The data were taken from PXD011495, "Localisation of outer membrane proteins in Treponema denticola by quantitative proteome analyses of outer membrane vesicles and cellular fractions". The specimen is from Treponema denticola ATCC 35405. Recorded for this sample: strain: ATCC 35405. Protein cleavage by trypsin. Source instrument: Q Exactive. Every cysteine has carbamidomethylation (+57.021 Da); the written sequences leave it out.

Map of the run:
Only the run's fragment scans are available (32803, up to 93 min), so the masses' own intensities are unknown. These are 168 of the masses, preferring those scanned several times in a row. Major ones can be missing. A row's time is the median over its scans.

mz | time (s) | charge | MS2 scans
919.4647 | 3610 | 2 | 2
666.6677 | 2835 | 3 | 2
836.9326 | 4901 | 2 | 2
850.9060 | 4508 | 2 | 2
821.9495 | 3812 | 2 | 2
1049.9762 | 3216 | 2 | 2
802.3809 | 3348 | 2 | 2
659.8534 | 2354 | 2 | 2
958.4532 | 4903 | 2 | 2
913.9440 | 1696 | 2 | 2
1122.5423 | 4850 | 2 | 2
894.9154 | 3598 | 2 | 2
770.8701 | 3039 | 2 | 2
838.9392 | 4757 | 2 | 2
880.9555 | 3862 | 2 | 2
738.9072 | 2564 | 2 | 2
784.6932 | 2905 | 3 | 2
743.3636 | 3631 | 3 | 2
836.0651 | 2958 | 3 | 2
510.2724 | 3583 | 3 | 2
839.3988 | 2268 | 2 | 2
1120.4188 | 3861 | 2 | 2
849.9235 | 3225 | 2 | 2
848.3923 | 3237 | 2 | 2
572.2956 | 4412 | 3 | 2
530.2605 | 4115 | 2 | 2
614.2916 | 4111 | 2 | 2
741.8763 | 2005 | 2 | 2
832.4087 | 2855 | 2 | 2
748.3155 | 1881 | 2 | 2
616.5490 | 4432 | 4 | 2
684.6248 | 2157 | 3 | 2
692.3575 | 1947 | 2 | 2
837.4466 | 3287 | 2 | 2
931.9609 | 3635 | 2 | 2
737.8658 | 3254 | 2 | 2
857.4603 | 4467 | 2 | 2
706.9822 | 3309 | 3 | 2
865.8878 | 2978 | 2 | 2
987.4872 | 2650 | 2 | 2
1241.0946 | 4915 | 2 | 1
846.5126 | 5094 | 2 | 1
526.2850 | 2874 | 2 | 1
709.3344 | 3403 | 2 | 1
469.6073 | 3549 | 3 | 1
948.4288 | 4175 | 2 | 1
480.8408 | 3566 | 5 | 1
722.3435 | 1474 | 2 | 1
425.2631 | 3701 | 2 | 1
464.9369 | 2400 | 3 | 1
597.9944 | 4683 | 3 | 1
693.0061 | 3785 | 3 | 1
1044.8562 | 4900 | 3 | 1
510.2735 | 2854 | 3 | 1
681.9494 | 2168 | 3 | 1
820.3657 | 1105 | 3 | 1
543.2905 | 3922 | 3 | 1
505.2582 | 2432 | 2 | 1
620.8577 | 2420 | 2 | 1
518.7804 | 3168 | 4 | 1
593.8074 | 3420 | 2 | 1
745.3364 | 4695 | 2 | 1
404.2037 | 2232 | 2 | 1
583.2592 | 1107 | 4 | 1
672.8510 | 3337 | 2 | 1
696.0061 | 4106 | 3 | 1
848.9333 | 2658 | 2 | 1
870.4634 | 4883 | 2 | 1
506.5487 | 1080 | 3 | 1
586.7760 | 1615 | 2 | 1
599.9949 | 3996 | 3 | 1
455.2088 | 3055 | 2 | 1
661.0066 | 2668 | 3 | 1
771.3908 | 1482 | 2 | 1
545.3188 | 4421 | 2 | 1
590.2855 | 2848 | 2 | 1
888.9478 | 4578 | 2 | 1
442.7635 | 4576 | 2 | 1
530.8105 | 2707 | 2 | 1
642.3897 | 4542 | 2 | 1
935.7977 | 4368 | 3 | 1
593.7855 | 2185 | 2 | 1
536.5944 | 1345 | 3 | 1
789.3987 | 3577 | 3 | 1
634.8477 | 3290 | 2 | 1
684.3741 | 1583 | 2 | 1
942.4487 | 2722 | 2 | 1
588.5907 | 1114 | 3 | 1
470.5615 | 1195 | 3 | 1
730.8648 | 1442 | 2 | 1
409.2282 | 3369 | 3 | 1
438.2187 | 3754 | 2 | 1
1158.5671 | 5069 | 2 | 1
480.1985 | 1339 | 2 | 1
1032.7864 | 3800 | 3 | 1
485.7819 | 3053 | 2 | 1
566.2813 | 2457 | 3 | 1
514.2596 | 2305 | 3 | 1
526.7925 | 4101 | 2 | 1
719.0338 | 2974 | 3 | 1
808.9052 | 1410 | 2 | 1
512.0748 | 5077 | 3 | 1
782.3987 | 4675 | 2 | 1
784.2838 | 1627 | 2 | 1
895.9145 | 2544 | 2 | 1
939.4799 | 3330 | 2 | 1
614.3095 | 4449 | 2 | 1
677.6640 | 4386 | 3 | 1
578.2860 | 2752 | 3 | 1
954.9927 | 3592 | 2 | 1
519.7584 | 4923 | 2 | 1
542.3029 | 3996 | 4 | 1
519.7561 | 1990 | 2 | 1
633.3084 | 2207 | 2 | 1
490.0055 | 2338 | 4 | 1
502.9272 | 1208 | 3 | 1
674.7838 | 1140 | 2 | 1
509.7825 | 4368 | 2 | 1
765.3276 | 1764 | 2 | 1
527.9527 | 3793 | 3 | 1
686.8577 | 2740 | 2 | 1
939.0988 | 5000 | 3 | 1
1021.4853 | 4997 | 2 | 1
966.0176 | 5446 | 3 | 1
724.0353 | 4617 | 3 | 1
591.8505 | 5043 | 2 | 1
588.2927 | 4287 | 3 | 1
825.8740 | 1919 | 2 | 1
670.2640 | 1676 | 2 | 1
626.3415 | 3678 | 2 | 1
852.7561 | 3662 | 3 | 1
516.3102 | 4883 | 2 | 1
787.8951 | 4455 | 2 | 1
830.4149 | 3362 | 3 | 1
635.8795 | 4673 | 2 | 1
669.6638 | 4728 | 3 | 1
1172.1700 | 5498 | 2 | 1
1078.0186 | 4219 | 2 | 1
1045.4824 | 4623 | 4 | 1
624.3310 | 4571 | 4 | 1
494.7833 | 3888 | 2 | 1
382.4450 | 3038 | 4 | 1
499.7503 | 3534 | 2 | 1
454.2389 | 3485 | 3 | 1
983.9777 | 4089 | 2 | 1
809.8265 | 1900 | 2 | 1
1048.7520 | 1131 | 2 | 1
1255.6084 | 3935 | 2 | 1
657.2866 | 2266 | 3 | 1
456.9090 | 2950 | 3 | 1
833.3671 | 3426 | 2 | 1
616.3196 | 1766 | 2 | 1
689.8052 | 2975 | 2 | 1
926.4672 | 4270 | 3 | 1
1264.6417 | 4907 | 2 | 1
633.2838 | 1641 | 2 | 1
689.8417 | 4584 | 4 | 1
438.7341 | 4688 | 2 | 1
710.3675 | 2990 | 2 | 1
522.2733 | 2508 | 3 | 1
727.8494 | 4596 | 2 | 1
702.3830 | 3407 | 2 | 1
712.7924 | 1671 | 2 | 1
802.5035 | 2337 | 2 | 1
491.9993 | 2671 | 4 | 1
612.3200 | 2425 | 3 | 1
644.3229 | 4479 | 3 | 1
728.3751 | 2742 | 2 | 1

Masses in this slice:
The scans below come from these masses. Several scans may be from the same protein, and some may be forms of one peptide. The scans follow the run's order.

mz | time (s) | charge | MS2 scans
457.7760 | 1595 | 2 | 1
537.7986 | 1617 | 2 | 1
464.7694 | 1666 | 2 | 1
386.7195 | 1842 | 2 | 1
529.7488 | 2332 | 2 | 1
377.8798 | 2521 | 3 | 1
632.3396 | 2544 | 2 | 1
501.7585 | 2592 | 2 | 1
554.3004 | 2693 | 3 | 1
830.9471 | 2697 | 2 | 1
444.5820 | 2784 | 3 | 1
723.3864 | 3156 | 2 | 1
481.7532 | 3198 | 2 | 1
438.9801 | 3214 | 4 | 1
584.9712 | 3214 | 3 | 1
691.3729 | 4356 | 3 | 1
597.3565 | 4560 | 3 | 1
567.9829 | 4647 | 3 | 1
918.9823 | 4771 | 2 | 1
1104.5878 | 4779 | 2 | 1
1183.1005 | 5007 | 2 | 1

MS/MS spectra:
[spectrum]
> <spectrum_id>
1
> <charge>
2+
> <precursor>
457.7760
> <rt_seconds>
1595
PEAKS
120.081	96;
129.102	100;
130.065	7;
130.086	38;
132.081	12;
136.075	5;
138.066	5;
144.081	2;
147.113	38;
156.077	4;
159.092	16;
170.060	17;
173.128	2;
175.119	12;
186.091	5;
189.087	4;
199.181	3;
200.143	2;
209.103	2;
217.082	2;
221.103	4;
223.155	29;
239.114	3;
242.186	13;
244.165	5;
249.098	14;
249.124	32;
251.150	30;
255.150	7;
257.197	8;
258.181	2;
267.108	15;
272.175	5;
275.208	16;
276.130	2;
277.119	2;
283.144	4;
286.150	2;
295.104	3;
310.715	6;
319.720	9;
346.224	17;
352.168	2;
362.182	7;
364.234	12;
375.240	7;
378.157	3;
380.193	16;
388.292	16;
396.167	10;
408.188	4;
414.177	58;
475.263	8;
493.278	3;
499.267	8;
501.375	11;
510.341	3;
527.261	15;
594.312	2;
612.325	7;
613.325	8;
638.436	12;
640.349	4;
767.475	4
Top candidate: FEHIIKK, probability 0.99
From: SPFH domain/Band 7 family protein (TDE_0705, Q73PU1)
Labelled peaks:
| m/z | ion |
|---|---|
| 129.102 | y1-H2O |
| 120.081 | imm. F |
| 414.177 | b3 |
| 130.086 | y1-NH3 |
| 147.113 | y1 |
| 249.124 | a2 |
| 251.150 | internal HI |
| 223.155 | internal HI-CO |
| 380.193 | internal EHI |
| 388.292 | y3 |
| 275.208 | y2 |
| 267.108 | internal EH |
| 527.261 | b4 |
| 249.098 | internal EH-H2O |
| 242.186 | internal IK |
| 364.234 | internal HII |
| 638.436 | y5 |
| 501.375 | y4 |
| 396.167 | b3-H2O |
| 319.720 | y5(2+) |
| 499.267 | a4 |
| 257.197 | y2-H2O |
| 375.240 | y6-H2O(2+) |
| 362.182 | internal EHI-H2O |
| 640.349 | b5 |
| 767.475 | y6 |
| 493.278 | internal EHII |
| 239.114 | internal EH-CO |
| 258.181 | y2-NH3 |
| 277.119 | b2 |

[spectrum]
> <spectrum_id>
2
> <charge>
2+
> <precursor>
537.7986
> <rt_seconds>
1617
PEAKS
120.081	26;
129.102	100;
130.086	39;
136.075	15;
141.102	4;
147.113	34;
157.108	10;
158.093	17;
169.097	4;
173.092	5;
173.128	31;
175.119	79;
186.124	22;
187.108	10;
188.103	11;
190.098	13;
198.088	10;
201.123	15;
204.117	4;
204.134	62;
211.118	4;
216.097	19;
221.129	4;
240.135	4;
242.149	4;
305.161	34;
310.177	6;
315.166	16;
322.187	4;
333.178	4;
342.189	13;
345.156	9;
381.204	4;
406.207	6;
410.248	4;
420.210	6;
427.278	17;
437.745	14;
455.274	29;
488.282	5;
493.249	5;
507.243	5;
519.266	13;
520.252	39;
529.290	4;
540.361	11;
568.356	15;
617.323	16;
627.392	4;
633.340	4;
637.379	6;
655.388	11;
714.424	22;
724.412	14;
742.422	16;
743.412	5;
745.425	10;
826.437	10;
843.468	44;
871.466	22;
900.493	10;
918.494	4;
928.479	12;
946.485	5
Top candidate: RANILSSEGK, probability 0.99
From: SPFH domain/Band 7 family protein (TDE_0705, Q73PU1)
Labelled peaks:
| m/z | ion |
|---|---|
| 129.102 | y1-H2O |
| 204.134 | y2 |
| 843.468 | a8 |
| 130.086 | y1-NH3 |
| 147.113 | y1 |
| 455.274 | b4 |
| 714.424 | a7 |
| 871.466 | b8 |
| 186.124 | y2-H2O |
| 427.278 | a4 |
| 315.166 | y3-H2O |
| 742.422 | b7 |
| 568.356 | b5 |
| 724.412 | b7-H2O |
| 342.189 | b3 |
| 928.479 | b9 |
| 540.361 | a5 |
| 655.388 | b6 |
| 187.108 | y2-NH3 |
| 900.493 | a9 |
| 420.210 | y4 |
| 637.379 | b6-H2O |
| 507.243 | y5 |
| 918.494 | y9 |
| 333.178 | y3 |
| 627.392 | a6 |
| 211.118 | b2-NH3 |
| 529.290 | precursor-NH3(2+) |

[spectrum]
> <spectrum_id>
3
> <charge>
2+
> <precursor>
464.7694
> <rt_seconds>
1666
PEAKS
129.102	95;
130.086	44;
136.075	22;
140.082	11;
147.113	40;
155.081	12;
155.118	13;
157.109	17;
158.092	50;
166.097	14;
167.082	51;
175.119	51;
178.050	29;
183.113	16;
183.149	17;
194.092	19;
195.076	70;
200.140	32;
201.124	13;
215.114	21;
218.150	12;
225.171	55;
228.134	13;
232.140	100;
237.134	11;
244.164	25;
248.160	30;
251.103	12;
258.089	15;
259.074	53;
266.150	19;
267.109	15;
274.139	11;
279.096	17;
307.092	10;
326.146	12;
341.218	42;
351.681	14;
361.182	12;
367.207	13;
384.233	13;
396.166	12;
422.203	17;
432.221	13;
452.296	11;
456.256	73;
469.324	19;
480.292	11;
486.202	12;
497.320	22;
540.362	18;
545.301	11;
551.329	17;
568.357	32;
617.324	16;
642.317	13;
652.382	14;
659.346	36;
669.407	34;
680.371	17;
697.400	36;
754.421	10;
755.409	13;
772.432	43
Top candidate: RINLAEGR, probability 0.99
From: SPFH domain/Band 7 family protein (TDE_0705, Q73PU1)
Labelled peaks:
| m/z | ion |
|---|---|
| 232.140 | y2 |
| 456.256 | precursor-NH3(2+) |
| 175.119 | y1 |
| 158.092 | y1-NH3 |
| 772.432 | y7 |
| 341.218 | internal INL |
| 659.346 | y6 |
| 697.400 | b6 |
| 669.407 | a6 |
| 568.357 | b5 |
| 497.320 | b4 |
| 215.114 | y2-NH3 |
| 469.324 | a4 |
| 540.362 | a5 |
| 157.109 | y1-H2O |
| 680.371 | b6-NH3 |
| 551.329 | b5-NH3 |
| 642.317 | y6-NH3 |
| 384.233 | b3 |
| 367.207 | b3-NH3 |
| 432.221 | y4 |
| 755.409 | y7-NH3 |
| 361.182 | y3 |
| 480.292 | b4-NH3 |
| 545.301 | y5 |
| 754.421 | b7 |

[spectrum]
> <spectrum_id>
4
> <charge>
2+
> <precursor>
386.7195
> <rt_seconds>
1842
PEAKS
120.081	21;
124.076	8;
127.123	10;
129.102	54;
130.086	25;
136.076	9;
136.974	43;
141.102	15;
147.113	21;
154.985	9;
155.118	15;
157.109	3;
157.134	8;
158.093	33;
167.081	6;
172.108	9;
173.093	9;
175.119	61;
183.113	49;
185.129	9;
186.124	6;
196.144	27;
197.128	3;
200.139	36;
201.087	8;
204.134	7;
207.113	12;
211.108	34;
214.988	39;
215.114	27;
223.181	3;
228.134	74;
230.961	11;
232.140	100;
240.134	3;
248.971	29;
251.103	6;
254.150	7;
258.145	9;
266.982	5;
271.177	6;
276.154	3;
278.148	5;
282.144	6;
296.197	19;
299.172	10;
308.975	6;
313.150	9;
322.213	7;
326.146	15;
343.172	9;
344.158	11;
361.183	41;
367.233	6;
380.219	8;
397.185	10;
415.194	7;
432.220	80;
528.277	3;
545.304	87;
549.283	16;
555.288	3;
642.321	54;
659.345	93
Against scan 3, this peptide measures about 156.10 Da lighter. Recurring here: that scan's y1, y2, y3, y4, y5 and y6. Shifted by that mass: scan 3's b3 to 228.134 (b2 here).
Top candidate: INLAEGR, probability 0.99
From: SPFH domain/Band 7 family protein (TDE_0705, Q73PU1)
Labelled peaks:
| m/z | ion |
|---|---|
| 232.140 | y2 |
| 659.345 | y6 |
| 545.304 | y5 |
| 432.220 | y4 |
| 228.134 | b2 |
| 175.119 | y1 |
| 642.321 | y6-NH3 |
| 361.183 | y3 |
| 200.139 | a2 |
| 211.108 | b2-NH3 |
| 158.093 | y1-NH3 |
| 215.114 | y2-NH3 |
| 344.158 | y3-NH3 |
| 299.172 | internal NLA |
| 173.093 | internal AE-CO |
| 343.172 | y3-H2O |
| 185.129 | internal LA |
| 201.087 | internal AE |
| 157.134 | internal LA-CO |
| 415.194 | y4-NH3 |
| 157.109 | y1-H2O |
| 528.277 | y5-NH3 |

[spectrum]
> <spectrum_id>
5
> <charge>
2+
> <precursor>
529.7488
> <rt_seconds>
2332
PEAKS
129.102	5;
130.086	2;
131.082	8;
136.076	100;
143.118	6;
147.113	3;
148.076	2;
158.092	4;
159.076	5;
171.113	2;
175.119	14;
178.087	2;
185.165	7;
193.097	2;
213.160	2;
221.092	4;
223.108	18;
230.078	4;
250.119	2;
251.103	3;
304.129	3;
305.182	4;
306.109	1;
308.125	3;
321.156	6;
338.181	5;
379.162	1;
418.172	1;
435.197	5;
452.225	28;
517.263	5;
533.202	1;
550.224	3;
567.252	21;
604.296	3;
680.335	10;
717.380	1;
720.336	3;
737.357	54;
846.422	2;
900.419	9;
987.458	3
Top candidate: ASYGIDNYR, probability 0.99
From: SPFH domain/Band 7 family protein (TDE_0705, Q73PU1)
Labelled peaks:
| m/z | ion |
|---|---|
| 136.076 | imm. Y |
| 737.357 | y6 |
| 452.225 | y3 |
| 567.252 | y4 |
| 223.108 | internal SY-CO |
| 175.119 | y1 |
| 680.335 | y5 |
| 900.419 | y7 |
| 131.082 | a2 |
| 143.118 | internal GI-CO |
| 321.156 | y2-NH3 |
| 159.076 | b2 |
| 435.197 | y3-NH3 |
| 338.181 | y2 |
| 221.092 | internal YG |
| 230.078 | internal DN |
| 158.092 | y1-NH3 |
| 550.224 | y4-NH3 |
| 308.125 | internal SYG |
| 720.336 | y6-NH3 |
| 304.129 | b3-H2O |
| 251.103 | internal SY |
| 987.458 | y8 |
| 193.097 | internal YG-CO |
| 171.113 | internal GI |
| 379.162 | b4 |

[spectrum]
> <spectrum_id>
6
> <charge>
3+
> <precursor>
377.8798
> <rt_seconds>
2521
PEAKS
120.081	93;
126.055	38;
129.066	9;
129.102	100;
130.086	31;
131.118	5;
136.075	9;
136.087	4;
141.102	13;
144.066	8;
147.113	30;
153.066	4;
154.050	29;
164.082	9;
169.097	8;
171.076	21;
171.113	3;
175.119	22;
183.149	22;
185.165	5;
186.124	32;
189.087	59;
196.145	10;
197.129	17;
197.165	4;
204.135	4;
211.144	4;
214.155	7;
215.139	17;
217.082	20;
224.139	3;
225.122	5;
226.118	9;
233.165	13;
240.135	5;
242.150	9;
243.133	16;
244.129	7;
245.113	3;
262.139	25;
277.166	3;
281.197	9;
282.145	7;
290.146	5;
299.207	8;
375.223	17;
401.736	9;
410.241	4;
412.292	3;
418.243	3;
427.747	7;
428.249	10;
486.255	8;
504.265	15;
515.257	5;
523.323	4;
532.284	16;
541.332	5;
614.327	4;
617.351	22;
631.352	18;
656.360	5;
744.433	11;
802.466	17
Top candidate: SEIGKLELDK, probability 0.99
From: SPFH domain/Band 7 family protein (TDE_0705, Q73PU1)
Labelled peaks:
| m/z | ion |
|---|---|
| 129.102 | y1-H2O |
| 189.087 | a2 |
| 130.086 | y1-NH3 |
| 147.113 | y1 |
| 262.139 | y2 |
| 617.351 | y5 |
| 217.082 | b2 |
| 375.223 | y3 |
| 802.466 | y7 |
| 504.265 | y4 |
| 428.249 | internal EIGK |
| 401.736 | y7(2+) |
| 486.255 | y4-H2O |
| 299.207 | internal IGK |
| 244.129 | y2-H2O |
| 245.113 | y2-NH3 |
| 412.292 | internal IGKL |

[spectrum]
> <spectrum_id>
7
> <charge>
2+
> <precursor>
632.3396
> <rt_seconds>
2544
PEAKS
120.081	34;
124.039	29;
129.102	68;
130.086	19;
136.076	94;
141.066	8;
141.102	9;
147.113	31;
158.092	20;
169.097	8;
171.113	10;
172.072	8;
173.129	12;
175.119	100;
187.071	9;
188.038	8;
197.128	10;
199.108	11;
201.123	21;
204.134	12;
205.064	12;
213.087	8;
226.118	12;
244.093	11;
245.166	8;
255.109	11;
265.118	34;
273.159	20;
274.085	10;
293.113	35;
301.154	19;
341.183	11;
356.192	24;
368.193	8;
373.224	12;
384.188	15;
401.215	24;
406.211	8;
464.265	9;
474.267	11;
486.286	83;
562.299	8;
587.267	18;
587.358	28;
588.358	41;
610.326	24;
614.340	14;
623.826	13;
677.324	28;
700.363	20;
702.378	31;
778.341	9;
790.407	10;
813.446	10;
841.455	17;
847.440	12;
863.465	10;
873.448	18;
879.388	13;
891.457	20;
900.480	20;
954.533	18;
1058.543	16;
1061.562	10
Top candidate: YEIRDITPTR, probability 0.99
From: SPFH domain/Band 7 family protein (TDE_0705, Q73PU1)
Labelled peaks:
| m/z | ion |
|---|---|
| 175.119 | y1 |
| 136.076 | imm. Y |
| 486.286 | y8(2+) |
| 293.113 | b2 |
| 265.118 | a2 |
| 702.378 | y6 |
| 677.324 | b5 |
| 587.358 | y5 |
| 356.192 | y3-NH3 |
| 891.457 | b7 |
| 158.092 | y1-NH3 |
| 873.448 | b7-H2O |
| 954.533 | y8-NH3 |
| 841.455 | y7-NH3 |
| 623.826 | precursor-NH3(2+) |
| 373.224 | y3 |
| 474.267 | y4 |
| 199.108 | internal TP |
| 171.113 | internal TP-CO |
| 863.465 | a7 |
| 790.407 | b6 |
| 562.299 | b4 |

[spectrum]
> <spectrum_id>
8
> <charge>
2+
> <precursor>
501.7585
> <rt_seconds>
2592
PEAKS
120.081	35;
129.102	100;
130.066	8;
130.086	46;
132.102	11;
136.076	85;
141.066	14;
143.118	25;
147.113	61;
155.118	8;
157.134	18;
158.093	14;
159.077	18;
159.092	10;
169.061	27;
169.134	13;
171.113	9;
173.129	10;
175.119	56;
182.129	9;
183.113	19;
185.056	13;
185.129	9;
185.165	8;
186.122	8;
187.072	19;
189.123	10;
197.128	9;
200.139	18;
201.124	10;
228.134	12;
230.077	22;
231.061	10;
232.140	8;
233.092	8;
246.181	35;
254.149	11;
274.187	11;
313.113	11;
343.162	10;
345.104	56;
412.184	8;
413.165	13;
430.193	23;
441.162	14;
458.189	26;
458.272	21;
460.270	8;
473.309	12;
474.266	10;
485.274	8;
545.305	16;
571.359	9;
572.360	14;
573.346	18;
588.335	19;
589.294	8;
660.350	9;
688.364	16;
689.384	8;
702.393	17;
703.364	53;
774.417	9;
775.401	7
Top candidate: EGLN[Deamidated]DNIVK, probability 0.99
From: SPFH domain/Band 7 family protein (TDE_0705, Q73PU1)
Labelled peaks:
| m/z | ion |
|---|---|
| 129.102 | y1-H2O |
| 147.113 | y1 |
| 345.104 | internal N[Deamidated]DN |
| 703.364 | y6 |
| 130.086 | y1-NH3 |
| 246.181 | y2 |
| 169.061 | b2-H2O |
| 458.189 | internal LN[Deamidated]DN |
| 588.335 | y5 |
| 187.072 | b2 |
| 159.077 | a2 |
| 473.309 | y4 |
| 343.162 | internal DNI |

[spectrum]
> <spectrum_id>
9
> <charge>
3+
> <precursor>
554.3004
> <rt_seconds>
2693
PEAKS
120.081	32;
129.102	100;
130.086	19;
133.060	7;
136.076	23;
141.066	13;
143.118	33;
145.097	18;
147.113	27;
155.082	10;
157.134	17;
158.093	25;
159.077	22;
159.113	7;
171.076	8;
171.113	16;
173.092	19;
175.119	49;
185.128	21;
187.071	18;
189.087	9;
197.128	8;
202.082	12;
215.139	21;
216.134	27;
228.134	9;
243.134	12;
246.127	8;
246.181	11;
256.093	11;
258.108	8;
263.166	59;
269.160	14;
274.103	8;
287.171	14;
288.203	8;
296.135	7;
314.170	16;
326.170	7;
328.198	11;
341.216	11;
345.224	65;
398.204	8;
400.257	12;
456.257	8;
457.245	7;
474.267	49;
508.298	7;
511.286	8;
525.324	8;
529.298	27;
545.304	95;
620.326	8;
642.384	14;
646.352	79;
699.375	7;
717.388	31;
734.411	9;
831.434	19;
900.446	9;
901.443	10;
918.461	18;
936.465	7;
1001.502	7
Top candidate: SKAIEITSNATAEGLR, probability 0.99
From: SPFH domain/Band 7 family protein (TDE_0705, Q73PU1)
Labelled peaks:
| m/z | ion |
|---|---|
| 545.304 | y5 |
| 646.352 | y6 |
| 345.224 | y3 |
| 474.267 | y4 |
| 175.119 | y1 |
| 143.118 | internal GL-CO |
| 717.388 | y7 |
| 216.134 | b2 |
| 529.298 | b5 |
| 158.093 | y1-NH3 |
| 159.077 | internal EG-CO |
| 185.128 | internal AI |
| 215.139 | internal IT |
| 831.434 | y8 |
| 173.092 | internal AT |
| 145.097 | internal AT-CO |
| 187.071 | internal EG |
| 918.461 | y9 |
| 157.134 | internal AI-CO |
| 171.113 | internal GL |
| 314.170 | internal AIE |
| 642.384 | b6 |
| 287.171 | b3 |
| 269.160 | b3-H2O |
| 202.082 | internal SN |
| 400.257 | b4 |
| 243.134 | internal IE |
| 328.198 | y3-NH3 |
| 901.443 | y9-NH3 |
| 155.082 | internal AT-H2O |
| 189.087 | internal TS |
| 900.446 | y9-H2O |
| 171.076 | internal TS-H2O |
| 288.203 | y2 |
| 197.128 | internal IT-H2O |
| 511.286 | b5-H2O |
| 258.108 | internal AEG |
| 456.257 | y4-H2O |
| 457.245 | y4-NH3 |
| 699.375 | y7-H2O |
| 1001.502 | y10-H2O |

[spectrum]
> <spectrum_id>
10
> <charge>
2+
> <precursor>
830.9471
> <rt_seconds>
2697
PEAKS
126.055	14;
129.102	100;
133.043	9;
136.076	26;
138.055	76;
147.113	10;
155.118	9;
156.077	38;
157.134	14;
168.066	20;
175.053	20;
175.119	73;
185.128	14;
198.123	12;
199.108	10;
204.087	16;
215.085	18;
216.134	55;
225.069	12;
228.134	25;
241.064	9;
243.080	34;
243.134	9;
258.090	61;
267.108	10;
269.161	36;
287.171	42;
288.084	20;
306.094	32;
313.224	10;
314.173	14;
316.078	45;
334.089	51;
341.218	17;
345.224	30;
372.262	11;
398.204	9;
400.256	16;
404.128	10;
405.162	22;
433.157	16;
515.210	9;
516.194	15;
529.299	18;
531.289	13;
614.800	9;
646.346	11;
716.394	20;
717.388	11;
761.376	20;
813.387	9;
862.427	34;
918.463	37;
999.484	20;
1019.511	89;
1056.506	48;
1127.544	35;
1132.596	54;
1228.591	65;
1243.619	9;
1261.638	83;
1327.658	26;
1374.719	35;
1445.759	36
The same neutral mass as scan 9, in a different charge state and at about the same time. The peaks in common include scan 9's b3, b4, b5, y1, y3, y6, y7 and y9.
Top candidate: SKAIEITSNATAEGLR, probability 0.99
From: SPFH domain/Band 7 family protein (TDE_0705, Q73PU1)
Labelled peaks:
| m/z | ion |
|---|---|
| 1019.511 | y10 |
| 1261.638 | y12 |
| 175.119 | y1 |
| 216.134 | b2 |
| 1132.596 | y11 |
| 287.171 | b3 |
| 918.463 | y9 |
| 1445.759 | y14 |
| 269.161 | b3-H2O |
| 1374.719 | y13 |
| 345.224 | y3 |
| 529.299 | b5 |
| 400.256 | b4 |
| 314.173 | internal AIE |
| 198.123 | b2-H2O |
| 372.262 | a4 |
| 717.388 | y7 |
| 646.346 | y6 |
| 313.224 | internal KAI |
| 199.108 | b2-NH3 |
| 1243.619 | y12-H2O |

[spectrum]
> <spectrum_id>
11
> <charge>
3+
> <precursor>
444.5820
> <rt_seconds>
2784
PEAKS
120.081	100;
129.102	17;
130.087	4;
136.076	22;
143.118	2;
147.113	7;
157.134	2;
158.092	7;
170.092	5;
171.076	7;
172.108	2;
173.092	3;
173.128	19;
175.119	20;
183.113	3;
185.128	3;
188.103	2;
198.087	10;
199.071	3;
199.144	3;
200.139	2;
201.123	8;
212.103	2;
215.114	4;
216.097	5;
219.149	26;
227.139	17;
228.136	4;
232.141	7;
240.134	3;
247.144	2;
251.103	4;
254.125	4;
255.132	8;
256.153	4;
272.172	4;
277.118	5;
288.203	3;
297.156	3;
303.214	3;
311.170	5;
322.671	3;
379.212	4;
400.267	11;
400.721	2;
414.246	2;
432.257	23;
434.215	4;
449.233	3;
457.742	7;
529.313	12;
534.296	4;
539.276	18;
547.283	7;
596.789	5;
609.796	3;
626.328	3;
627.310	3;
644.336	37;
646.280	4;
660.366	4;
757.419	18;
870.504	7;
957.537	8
Top candidate: FVQSIIDEKRP, probability 0.99
From: Cinnamoyl ester hydrolase (cinI, Q73QT5)
Labelled peaks:
| m/z | ion |
|---|---|
| 120.081 | imm. F |
| 644.336 | y5 |
| 219.149 | a2 |
| 173.128 | internal SI-CO |
| 757.419 | y6 |
| 529.313 | y4 |
| 400.267 | y3 |
| 198.087 | internal QS-H2O |
| 201.123 | internal SI |
| 957.537 | y8 |
| 870.504 | y7 |
| 216.097 | internal QS |
| 379.212 | y6(2+) |
| 272.172 | y2 |
| 256.153 | y4-H2O(2+) |
| 534.296 | y9-H2O(2+) |
| 228.136 | internal VQ |
| 322.671 | y5(2+) |
| 183.113 | internal SI-H2O |
| 626.328 | y5-H2O |
| 627.310 | y5-NH3 |
| 414.246 | internal EKR |
| 188.103 | internal QS-CO |
| 247.144 | b2 |
| 200.139 | internal VQ-CO |

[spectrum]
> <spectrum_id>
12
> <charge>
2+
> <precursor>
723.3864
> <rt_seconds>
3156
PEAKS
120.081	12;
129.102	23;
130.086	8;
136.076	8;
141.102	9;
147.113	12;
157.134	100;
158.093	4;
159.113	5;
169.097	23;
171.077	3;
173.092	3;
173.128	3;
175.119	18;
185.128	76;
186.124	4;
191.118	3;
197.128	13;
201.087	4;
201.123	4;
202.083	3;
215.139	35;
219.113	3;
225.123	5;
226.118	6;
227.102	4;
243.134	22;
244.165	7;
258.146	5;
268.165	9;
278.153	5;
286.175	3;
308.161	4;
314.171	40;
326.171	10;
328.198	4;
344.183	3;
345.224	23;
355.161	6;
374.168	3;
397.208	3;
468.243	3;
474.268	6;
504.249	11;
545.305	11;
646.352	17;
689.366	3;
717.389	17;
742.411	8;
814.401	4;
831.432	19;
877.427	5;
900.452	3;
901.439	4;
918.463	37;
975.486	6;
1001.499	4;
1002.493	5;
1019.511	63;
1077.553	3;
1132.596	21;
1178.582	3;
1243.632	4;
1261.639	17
Relative to scan 9, the neutral mass is about 215.12 Da lighter. Shared peaks include that scan's y1, y3, y4, y5, y6, y7, y8 and y9. Moved by the same mass: scan 9's b5 to 314.171 (b3 here).
Top candidate: AIEITSNATAEGLR, probability 0.99
From: SPFH domain/Band 7 family protein (TDE_0705, Q73PU1)
Labelled peaks:
| m/z | ion |
|---|---|
| 157.134 | a2 |
| 185.128 | b2 |
| 1019.511 | y10 |
| 314.171 | b3 |
| 918.463 | y9 |
| 215.139 | internal IT |
| 345.224 | y3 |
| 243.134 | internal IE |
| 1132.596 | y11 |
| 831.432 | y8 |
| 175.119 | y1 |
| 1261.639 | y12 |
| 646.352 | y6 |
| 717.389 | y7 |
| 197.128 | internal IT-H2O |
| 545.305 | y5 |
| 326.171 | internal EIT-H2O |
| 474.268 | y4 |
| 1002.493 | y10-NH3 |
| 225.123 | internal IE-H2O |
| 901.439 | y9-NH3 |
| 158.093 | y1-NH3 |
| 1243.632 | y12-H2O |
| 1001.499 | y10-H2O |
| 814.401 | y8-NH3 |
| 201.087 | internal AE |
| 328.198 | y3-NH3 |
| 286.175 | a3 |
| 344.183 | internal EIT |
| 173.092 | internal AT |
| 900.452 | y9-H2O |
| 374.168 | internal TSNA |
| 202.083 | internal SN |

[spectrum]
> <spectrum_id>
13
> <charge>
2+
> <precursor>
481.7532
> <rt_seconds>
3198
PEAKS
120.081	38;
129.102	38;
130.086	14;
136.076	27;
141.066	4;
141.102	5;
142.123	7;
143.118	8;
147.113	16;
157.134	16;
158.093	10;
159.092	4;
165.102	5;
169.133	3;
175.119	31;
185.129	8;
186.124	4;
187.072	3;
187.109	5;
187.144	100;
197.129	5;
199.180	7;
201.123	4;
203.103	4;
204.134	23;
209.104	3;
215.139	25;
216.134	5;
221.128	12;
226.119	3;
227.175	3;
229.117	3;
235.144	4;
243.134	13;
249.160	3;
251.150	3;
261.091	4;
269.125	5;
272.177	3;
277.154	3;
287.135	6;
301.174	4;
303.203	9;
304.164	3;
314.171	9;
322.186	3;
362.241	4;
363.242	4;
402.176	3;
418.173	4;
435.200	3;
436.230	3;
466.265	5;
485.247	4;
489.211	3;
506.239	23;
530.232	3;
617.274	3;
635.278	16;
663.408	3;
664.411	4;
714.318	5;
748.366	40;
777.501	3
Top candidate: TILEAMER, probability 0.99
From: SPFH domain/Band 7 family protein (TDE_0705, Q73PU1)
Labelled peaks:
| m/z | ion |
|---|---|
| 187.144 | a2 |
| 748.366 | y6 |
| 175.119 | y1 |
| 215.139 | b2 |
| 506.239 | y4 |
| 635.278 | y5 |
| 243.134 | internal LE |
| 158.093 | y1-NH3 |
| 314.171 | internal LEA |
| 199.180 | internal IL-CO |
| 287.135 | y2-NH3 |
| 197.129 | b2-H2O |
| 418.173 | y3-NH3 |
| 261.091 | internal ME |
| 617.274 | y5-H2O |
| 435.200 | y3 |
| 227.175 | internal IL |
| 489.211 | y4-NH3 |
| 304.164 | y2 |

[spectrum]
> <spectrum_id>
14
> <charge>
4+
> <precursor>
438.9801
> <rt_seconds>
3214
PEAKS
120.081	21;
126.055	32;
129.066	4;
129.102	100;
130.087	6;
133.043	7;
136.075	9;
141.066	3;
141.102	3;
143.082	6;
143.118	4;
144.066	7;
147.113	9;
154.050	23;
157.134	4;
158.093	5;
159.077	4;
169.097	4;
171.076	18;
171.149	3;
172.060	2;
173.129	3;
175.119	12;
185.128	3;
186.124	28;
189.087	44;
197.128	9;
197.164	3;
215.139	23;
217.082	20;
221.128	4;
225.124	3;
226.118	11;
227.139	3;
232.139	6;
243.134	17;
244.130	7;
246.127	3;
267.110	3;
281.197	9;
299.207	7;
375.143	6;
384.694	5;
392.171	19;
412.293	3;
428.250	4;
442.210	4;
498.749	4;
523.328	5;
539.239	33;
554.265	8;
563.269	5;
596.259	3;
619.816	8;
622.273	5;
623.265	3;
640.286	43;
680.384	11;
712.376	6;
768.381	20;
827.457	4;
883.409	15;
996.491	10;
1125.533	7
Against scan 6, the neutral mass is about 621.27 Da heavier. Recurring here: scan 6's b2. Moved by the same mass, divided by the ion's charge: that scan's y1 to 768.381 (y6 here), y2 to 883.409 (y7 here), y3 to 996.491 (y8 here), y4 to 1125.533 (y9 here), y7(2+) to 712.376 (y12(2+) here).
Top candidate: SEIGKLELDKTFCGR, probability 0.99
From: SPFH domain/Band 7 family protein (TDE_0705, Q73PU1)
Labelled peaks:
| m/z | ion |
|---|---|
| 189.087 | a2 |
| 640.286 | y5 |
| 539.239 | y4 |
| 186.124 | internal GK |
| 215.139 | internal EI-CO |
| 120.081 | imm. F |
| 217.082 | b2 |
| 768.381 | y6 |
| 392.171 | y3 |
| 243.134 | internal EI |
| 883.409 | y7 |
| 175.119 | y1 |
| 996.491 | y8 |
| 554.265 | y9-H2O(2+) |
| 619.816 | y10(2+) |
| 1125.533 | y9 |
| 133.043 | imm. C(cam) |
| 244.130 | internal DK |
| 299.207 | internal IGK |
| 232.139 | y2 |
| 375.143 | y3-NH3 |
| 712.376 | y12(2+) |
| 563.269 | y9(2+) |
| 158.093 | y1-NH3 |
| 384.694 | y6(2+) |
| 622.273 | y5-H2O |
| 428.250 | internal EIGK |
| 498.749 | y8(2+) |
| 442.210 | y7(2+) |
| 225.124 | internal EI-H2O |
| 412.293 | internal IGKL |
| 623.265 | y5-NH3 |

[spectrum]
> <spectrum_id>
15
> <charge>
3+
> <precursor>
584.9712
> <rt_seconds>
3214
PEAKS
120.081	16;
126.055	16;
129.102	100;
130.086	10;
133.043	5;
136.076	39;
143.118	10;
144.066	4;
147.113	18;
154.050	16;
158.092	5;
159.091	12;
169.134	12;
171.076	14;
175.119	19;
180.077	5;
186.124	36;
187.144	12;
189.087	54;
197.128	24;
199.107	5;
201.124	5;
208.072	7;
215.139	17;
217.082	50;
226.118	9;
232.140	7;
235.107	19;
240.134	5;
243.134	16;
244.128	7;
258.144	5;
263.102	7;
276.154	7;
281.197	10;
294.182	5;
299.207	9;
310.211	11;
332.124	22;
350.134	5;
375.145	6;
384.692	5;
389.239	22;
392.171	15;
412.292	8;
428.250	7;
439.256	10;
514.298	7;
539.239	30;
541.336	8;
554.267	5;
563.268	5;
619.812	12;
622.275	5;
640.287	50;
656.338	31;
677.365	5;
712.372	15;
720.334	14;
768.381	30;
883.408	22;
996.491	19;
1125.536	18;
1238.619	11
Same neutral mass as scan 14, at another charge and at about the same time. Shared peaks include that scan's y6, y6(2+), y7, y8, y9, y9(2+), y10(2+) and y12(2+).
Top candidate: SEIGKLELDKTFCGR, probability 0.99
From: SPFH domain/Band 7 family protein (TDE_0705, Q73PU1)
Labelled peaks:
| m/z | ion |
|---|---|
| 189.087 | a2 |
| 640.287 | y5 |
| 217.082 | b2 |
| 539.239 | y4 |
| 768.381 | y6 |
| 883.408 | y7 |
| 996.491 | y8 |
| 175.119 | y1 |
| 1125.536 | y9 |
| 120.081 | imm. F |
| 712.372 | y12(2+) |
| 392.171 | y3 |
| 619.812 | y10(2+) |
| 1238.619 | y10 |
| 299.207 | internal IGK |
| 412.292 | internal IGKL |
| 232.140 | y2 |
| 428.250 | internal EIGK |
| 375.145 | y3-NH3 |
| 133.043 | imm. C(cam) |
| 258.144 | b5(2+) |
| 563.268 | y9(2+) |
| 384.692 | y6(2+) |
| 554.267 | y9-H2O(2+) |
| 622.275 | y5-H2O |
| 158.092 | y1-NH3 |

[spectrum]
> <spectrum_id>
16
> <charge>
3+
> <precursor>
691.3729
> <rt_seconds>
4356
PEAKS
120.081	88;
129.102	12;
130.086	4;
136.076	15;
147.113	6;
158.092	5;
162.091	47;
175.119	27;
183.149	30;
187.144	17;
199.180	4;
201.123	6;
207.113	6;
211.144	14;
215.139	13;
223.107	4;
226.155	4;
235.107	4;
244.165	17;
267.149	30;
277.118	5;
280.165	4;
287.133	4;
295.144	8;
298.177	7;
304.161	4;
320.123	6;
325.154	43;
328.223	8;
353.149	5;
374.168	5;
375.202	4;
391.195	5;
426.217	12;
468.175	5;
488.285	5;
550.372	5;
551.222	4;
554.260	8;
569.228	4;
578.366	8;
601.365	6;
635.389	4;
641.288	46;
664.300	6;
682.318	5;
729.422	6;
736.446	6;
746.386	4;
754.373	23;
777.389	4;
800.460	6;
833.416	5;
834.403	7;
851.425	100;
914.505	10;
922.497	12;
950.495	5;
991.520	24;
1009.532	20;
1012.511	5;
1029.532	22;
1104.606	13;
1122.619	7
Top candidate: TLIIHGTADSLVPLSYSER, probability 0.99
From: Cinnamoyl ester hydrolase (cinI, Q73QT5)
Labelled peaks:
| m/z | ion |
|---|---|
| 851.425 | y7 |
| 641.288 | y5 |
| 183.149 | internal PL-CO |
| 175.119 | y1 |
| 991.520 | b10-H2O |
| 754.373 | y6 |
| 1009.532 | b10 |
| 187.144 | a2 |
| 136.076 | imm. Y |
| 211.144 | internal PL |
| 215.139 | b2 |
| 1104.606 | b11-H2O |
| 922.497 | b9 |
| 426.217 | y7(2+) |
| 554.260 | y4 |
| 578.366 | b5 |
| 328.223 | b3 |
| 298.177 | internal PLS |
| 834.403 | y7-NH3 |
| 1122.619 | b11 |
| 201.123 | internal SL |
| 833.416 | y7-H2O |
| 950.495 | y8 |
| 374.168 | y3-NH3 |
| 550.372 | a5 |
| 391.195 | y3 |
| 158.092 | y1-NH3 |
| 635.389 | b6 |
| 280.165 | internal PLS-H2O |
| 304.161 | y2 |
| 287.133 | y2-NH3 |

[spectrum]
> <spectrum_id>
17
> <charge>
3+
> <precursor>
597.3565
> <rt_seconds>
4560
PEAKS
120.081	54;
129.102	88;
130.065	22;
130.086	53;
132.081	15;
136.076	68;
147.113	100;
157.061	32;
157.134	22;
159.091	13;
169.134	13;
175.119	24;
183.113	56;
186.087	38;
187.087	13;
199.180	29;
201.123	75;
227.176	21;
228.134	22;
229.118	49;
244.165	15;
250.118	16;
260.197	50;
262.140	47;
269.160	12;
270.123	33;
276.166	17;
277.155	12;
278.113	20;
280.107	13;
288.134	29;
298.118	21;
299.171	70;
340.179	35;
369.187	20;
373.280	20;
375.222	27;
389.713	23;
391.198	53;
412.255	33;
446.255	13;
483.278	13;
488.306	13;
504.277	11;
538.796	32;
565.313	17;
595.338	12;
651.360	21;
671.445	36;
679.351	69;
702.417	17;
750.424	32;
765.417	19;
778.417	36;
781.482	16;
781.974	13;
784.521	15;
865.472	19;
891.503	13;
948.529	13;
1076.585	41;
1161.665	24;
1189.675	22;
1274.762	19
Top candidate: IDPDRPVNVLGQIIIK, probability 0.90
From: Uncharacterized protein (TDE_2594, Q73JI1)
Labelled peaks:
| m/z | ion |
|---|---|
| 147.113 | y1 |
| 129.102 | y1-H2O |
| 201.123 | a2 |
| 299.171 | internal LGQ |
| 679.351 | internal PDRPVN |
| 130.086 | y1-NH3 |
| 260.197 | y2 |
| 229.118 | b2 |
| 671.445 | y6 |
| 412.255 | internal LGQI |
| 373.280 | y3 |
| 369.187 | internal PDR |
| 565.313 | internal PDRPV |
| 781.482 | y14(2+) |
| 784.521 | y7 |

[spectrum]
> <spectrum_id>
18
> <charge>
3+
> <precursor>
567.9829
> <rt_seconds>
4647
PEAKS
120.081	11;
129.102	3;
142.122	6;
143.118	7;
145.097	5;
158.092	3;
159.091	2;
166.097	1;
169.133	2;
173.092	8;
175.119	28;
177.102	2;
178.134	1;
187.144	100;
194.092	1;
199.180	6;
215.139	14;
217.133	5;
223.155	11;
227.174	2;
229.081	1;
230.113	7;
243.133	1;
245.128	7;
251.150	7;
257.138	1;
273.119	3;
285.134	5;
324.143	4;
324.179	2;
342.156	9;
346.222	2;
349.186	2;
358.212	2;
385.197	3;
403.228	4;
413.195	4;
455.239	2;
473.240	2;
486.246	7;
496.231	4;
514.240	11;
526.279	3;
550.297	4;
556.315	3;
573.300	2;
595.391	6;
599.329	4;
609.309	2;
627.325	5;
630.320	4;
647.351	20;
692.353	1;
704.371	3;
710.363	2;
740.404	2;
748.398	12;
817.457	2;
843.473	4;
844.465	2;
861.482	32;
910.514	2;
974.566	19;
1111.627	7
Top candidate: TLTAGFHILTPFIDR, probability 0.99
From: SPFH domain/Band 7 family protein (TDE_0705, Q73PU1)
Labelled peaks:
| m/z | ion |
|---|---|
| 187.144 | a2 |
| 861.482 | y7 |
| 175.119 | y1 |
| 647.351 | y5 |
| 974.566 | y8 |
| 215.139 | b2 |
| 748.398 | y6 |
| 223.155 | internal HI-CO |
| 120.081 | imm. F |
| 342.156 | internal GFH |
| 173.092 | internal TA |
| 230.113 | internal TAG |
| 1111.627 | y9 |
| 251.150 | internal HI |
| 245.128 | internal PF |
| 199.180 | internal IL-CO |
| 217.133 | internal PF-CO |
| 145.097 | internal TA-CO |
| 285.134 | internal FH |
| 630.320 | y5-NH3 |
| 403.228 | y3 |
| 413.195 | internal AGFH |
| 550.297 | y4 |
| 843.473 | y7-H2O |
| 556.315 | y9(2+) |
| 158.092 | y1-NH3 |
| 273.119 | y2-NH3 |
| 455.239 | internal GFHI |
| 710.363 | b7-H2O |
| 358.212 | internal PFI |
| 473.240 | internal PFID |
| 573.300 | b6-H2O |
| 227.174 | internal IL |
| 324.179 | y5(2+) |
| 257.138 | internal FH-CO |

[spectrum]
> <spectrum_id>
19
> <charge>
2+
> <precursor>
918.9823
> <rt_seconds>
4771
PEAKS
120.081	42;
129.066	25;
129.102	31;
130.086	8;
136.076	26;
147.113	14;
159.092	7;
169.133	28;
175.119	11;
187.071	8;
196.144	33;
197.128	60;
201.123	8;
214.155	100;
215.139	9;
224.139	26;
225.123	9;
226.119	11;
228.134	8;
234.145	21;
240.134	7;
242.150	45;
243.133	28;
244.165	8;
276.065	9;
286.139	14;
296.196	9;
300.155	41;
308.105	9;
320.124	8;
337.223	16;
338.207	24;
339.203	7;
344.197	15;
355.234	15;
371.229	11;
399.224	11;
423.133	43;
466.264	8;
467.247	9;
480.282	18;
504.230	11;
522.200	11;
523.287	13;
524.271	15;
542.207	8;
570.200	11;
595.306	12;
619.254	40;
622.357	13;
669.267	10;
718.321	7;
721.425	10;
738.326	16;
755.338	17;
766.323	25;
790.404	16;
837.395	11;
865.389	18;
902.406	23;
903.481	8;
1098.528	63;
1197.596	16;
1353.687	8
Top candidate: QILEGVVPVFCDFVSK, probability 0.99
From: Uncharacterized protein (TDE_2594, Q73JI1)
Labelled peaks:
| m/z | ion |
|---|---|
| 214.155 | a2 |
| 1098.528 | y9 |
| 197.128 | internal VP |
| 242.150 | b2 |
| 423.133 | internal FCD |
| 120.081 | imm. F |
| 300.155 | internal LEG |
| 619.254 | internal PVFCD |
| 129.102 | y1-H2O |
| 243.133 | internal LE |
| 169.133 | internal VP-CO |
| 224.139 | b2-H2O |
| 766.323 | internal PVFCDF |
| 338.207 | b3-NH3 |
| 902.406 | y7 |
| 234.145 | y2 |
| 480.282 | y4 |
| 755.338 | y6 |
| 1197.596 | y10 |
| 337.223 | b3-H2O |
| 524.271 | b5-NH3 |
| 355.234 | b3 |
| 344.197 | internal PVF |
| 147.113 | y1 |
| 286.139 | internal EGV |
| 622.357 | b6-H2O |
| 523.287 | b5-H2O |
| 595.306 | y5 |
| 399.224 | internal LEGV |
| 522.200 | internal VFCD |
| 570.200 | internal FCDF |
| 504.230 | internal PVFC |
| 721.425 | b7-H2O |
| 215.139 | internal LE-CO |
| 467.247 | b4-NH3 |
| 225.123 | b2-NH3 |
| 276.065 | internal CD |
| 296.196 | internal VVP |
| 308.105 | internal FC |
| 187.071 | internal EG |
| 1353.687 | y12 |
| 130.086 | y1-NH3 |
| 466.264 | b4-H2O |

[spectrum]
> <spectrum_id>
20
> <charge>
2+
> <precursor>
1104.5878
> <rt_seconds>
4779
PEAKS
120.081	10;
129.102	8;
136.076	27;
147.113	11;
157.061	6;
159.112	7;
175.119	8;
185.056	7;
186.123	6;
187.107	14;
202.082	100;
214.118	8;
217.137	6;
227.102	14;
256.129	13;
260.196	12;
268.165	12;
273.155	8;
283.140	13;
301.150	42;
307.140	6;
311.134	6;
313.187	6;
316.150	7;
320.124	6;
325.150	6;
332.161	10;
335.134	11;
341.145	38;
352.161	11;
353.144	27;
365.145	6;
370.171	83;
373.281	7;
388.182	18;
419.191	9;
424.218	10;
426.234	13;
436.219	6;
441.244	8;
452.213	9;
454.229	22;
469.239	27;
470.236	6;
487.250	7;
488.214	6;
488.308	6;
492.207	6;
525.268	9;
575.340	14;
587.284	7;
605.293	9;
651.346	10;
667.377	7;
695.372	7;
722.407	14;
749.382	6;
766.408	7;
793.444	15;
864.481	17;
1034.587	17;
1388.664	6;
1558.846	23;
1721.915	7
Top candidate: SNVSVYPENIAGLAAFSDIIK, probability 0.90
From: SPFH domain/Band 7 family protein (TDE_0705, Q73PU1)
Labelled peaks:
| m/z | ion |
|---|---|
| 202.082 | b2 |
| 370.171 | b4-H2O |
| 301.150 | b3 |
| 341.145 | internal PEN |
| 469.239 | b5-H2O |
| 136.076 | imm. Y |
| 1558.846 | y15 |
| 454.229 | internal PENI |
| 388.182 | b4 |
| 864.481 | y8 |
| 1034.587 | y10 |
| 793.444 | y7 |
| 187.107 | internal VS |
| 227.102 | internal PE |
| 722.407 | y6 |
| 575.340 | y5 |
| 283.140 | b3-H2O |
| 260.196 | y2 |
| 147.113 | y1 |
| 120.081 | imm. F |
| 525.268 | internal PENIA |
| 273.155 | a3 |
| 214.118 | internal NV |
| 129.102 | y1-H2O |
| 185.056 | b2-NH3 |
| 373.281 | y3 |
| 487.250 | b5 |
| 159.112 | internal VS-CO |
| 1721.915 | y16 |
| 316.150 | internal SDI |
| 186.123 | internal NV-CO |
| 313.187 | internal AGLA |
| 488.308 | y4 |

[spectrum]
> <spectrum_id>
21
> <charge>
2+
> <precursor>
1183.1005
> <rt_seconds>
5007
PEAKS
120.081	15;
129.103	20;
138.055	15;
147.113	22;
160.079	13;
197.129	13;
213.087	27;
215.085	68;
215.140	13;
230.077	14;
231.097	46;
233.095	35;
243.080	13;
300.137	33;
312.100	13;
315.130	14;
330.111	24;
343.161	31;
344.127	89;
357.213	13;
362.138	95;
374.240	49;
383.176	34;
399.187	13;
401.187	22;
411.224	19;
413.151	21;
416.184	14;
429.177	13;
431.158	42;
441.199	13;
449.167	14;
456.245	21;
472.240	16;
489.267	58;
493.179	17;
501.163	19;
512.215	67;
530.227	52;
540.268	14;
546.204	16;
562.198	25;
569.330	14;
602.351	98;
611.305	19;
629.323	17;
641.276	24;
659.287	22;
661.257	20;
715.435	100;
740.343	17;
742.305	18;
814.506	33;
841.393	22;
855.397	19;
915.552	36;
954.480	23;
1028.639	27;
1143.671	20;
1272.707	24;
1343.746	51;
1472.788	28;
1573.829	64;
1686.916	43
Top candidate: MTEMSVLTEAEDLTVILDNLK, probability 0.99
From: Cinnamoyl ester hydrolase (cinI, Q73QT5)
Labelled peaks:
| m/z | ion |
|---|---|
| 715.435 | y6 |
| 602.351 | y5 |
| 362.138 | b3 |
| 344.127 | b3-H2O |
| 215.085 | b2-H2O |
| 1573.829 | y14 |
| 489.267 | y4 |
| 1343.746 | y12 |
| 374.240 | y3 |
| 231.097 | internal TE |
| 1686.916 | y15 |
| 915.552 | y8 |
| 233.095 | b2 |
| 814.506 | y7 |
| 343.161 | internal LDN |
| 1472.788 | y13 |
| 213.087 | internal TE-H2O |
| 1028.639 | y9 |
| 562.198 | b5-H2O |
| 1272.707 | y11 |
| 147.113 | y1 |
| 456.245 | internal ILDN |
| 1143.671 | y10 |
| 129.103 | y1-H2O |
| 493.179 | b4 |
| 472.240 | y4-NH3 |
| 230.077 | internal DN |
| 449.167 | internal TEMS |
| 215.140 | internal LT |
| 197.129 | internal LT-H2O |
| 357.213 | y3-NH3 |

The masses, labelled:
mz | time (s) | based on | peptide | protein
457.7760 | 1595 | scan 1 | FEHIIKK | SPFH domain/Band 7 family protein (Q73PU1)
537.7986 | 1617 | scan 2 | RANILSSEGK | SPFH domain/Band 7 family protein (Q73PU1)
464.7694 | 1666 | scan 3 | RINLAEGR | SPFH domain/Band 7 family protein (Q73PU1)
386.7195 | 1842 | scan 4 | INLAEGR | SPFH domain/Band 7 family protein (Q73PU1)
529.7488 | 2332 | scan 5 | ASYGIDNYR | SPFH domain/Band 7 family protein (Q73PU1)
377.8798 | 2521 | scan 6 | SEIGKLELDK | SPFH domain/Band 7 family protein (Q73PU1)
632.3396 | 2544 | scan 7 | YEIRDITPTR | SPFH domain/Band 7 family protein (Q73PU1)
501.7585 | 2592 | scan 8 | EGLN[Deamidated]DNIVK | SPFH domain/Band 7 family protein (Q73PU1)
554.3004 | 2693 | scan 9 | SKAIEITSNATAEGLR | SPFH domain/Band 7 family protein (Q73PU1)
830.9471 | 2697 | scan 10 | SKAIEITSNATAEGLR | SPFH domain/Band 7 family protein (Q73PU1)
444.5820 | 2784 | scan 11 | FVQSIIDEKRP | cinI
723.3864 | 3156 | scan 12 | AIEITSNATAEGLR | SPFH domain/Band 7 family protein (Q73PU1)
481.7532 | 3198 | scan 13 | TILEAMER | SPFH domain/Band 7 family protein (Q73PU1)
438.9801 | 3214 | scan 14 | SEIGKLELDKTFCGR | SPFH domain/Band 7 family protein (Q73PU1)
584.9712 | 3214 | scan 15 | SEIGKLELDKTFCGR | SPFH domain/Band 7 family protein (Q73PU1)
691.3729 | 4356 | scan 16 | TLIIHGTADSLVPLSYSER | cinI
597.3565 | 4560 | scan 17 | IDPDRPVNVLGQIIIK | Uncharacterized protein (Q73JI1)
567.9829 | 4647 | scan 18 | TLTAGFHILTPFIDR | SPFH domain/Band 7 family protein (Q73PU1)
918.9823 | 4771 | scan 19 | QILEGVVPVFCDFVSK | Uncharacterized protein (Q73JI1)
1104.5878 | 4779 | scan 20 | SNVSVYPENIAGLAAFSDIIK | SPFH domain/Band 7 family protein (Q73PU1)
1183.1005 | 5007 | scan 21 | MTEMSVLTEAEDLTVILDNLK | cinI

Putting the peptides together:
- Scans 1, 2, 3, 4, 5, 6, 7, 8, 9, 10, 12, 13, 14, 15, 18 and 20: 14 peptides of SPFH domain/Band 7 family protein (TDE_0705, Q73PU1). These scans cover residues 39-53, 96-104, 117-140, 156-173, 182-191, 217-240 and 267-294 of its 309 residues.
- Scans 11, 16 and 21: 3 peptides of Cinnamoyl ester hydrolase (cinI, Q73QT5). These scans cover residues 104-124, 218-236 and 271-281 of its 281 residues.
- Scans 17 and 19: 2 peptides of Uncharacterized protein (TDE_2594, Q73JI1). These scans cover residues 314-345 of its 366 residues.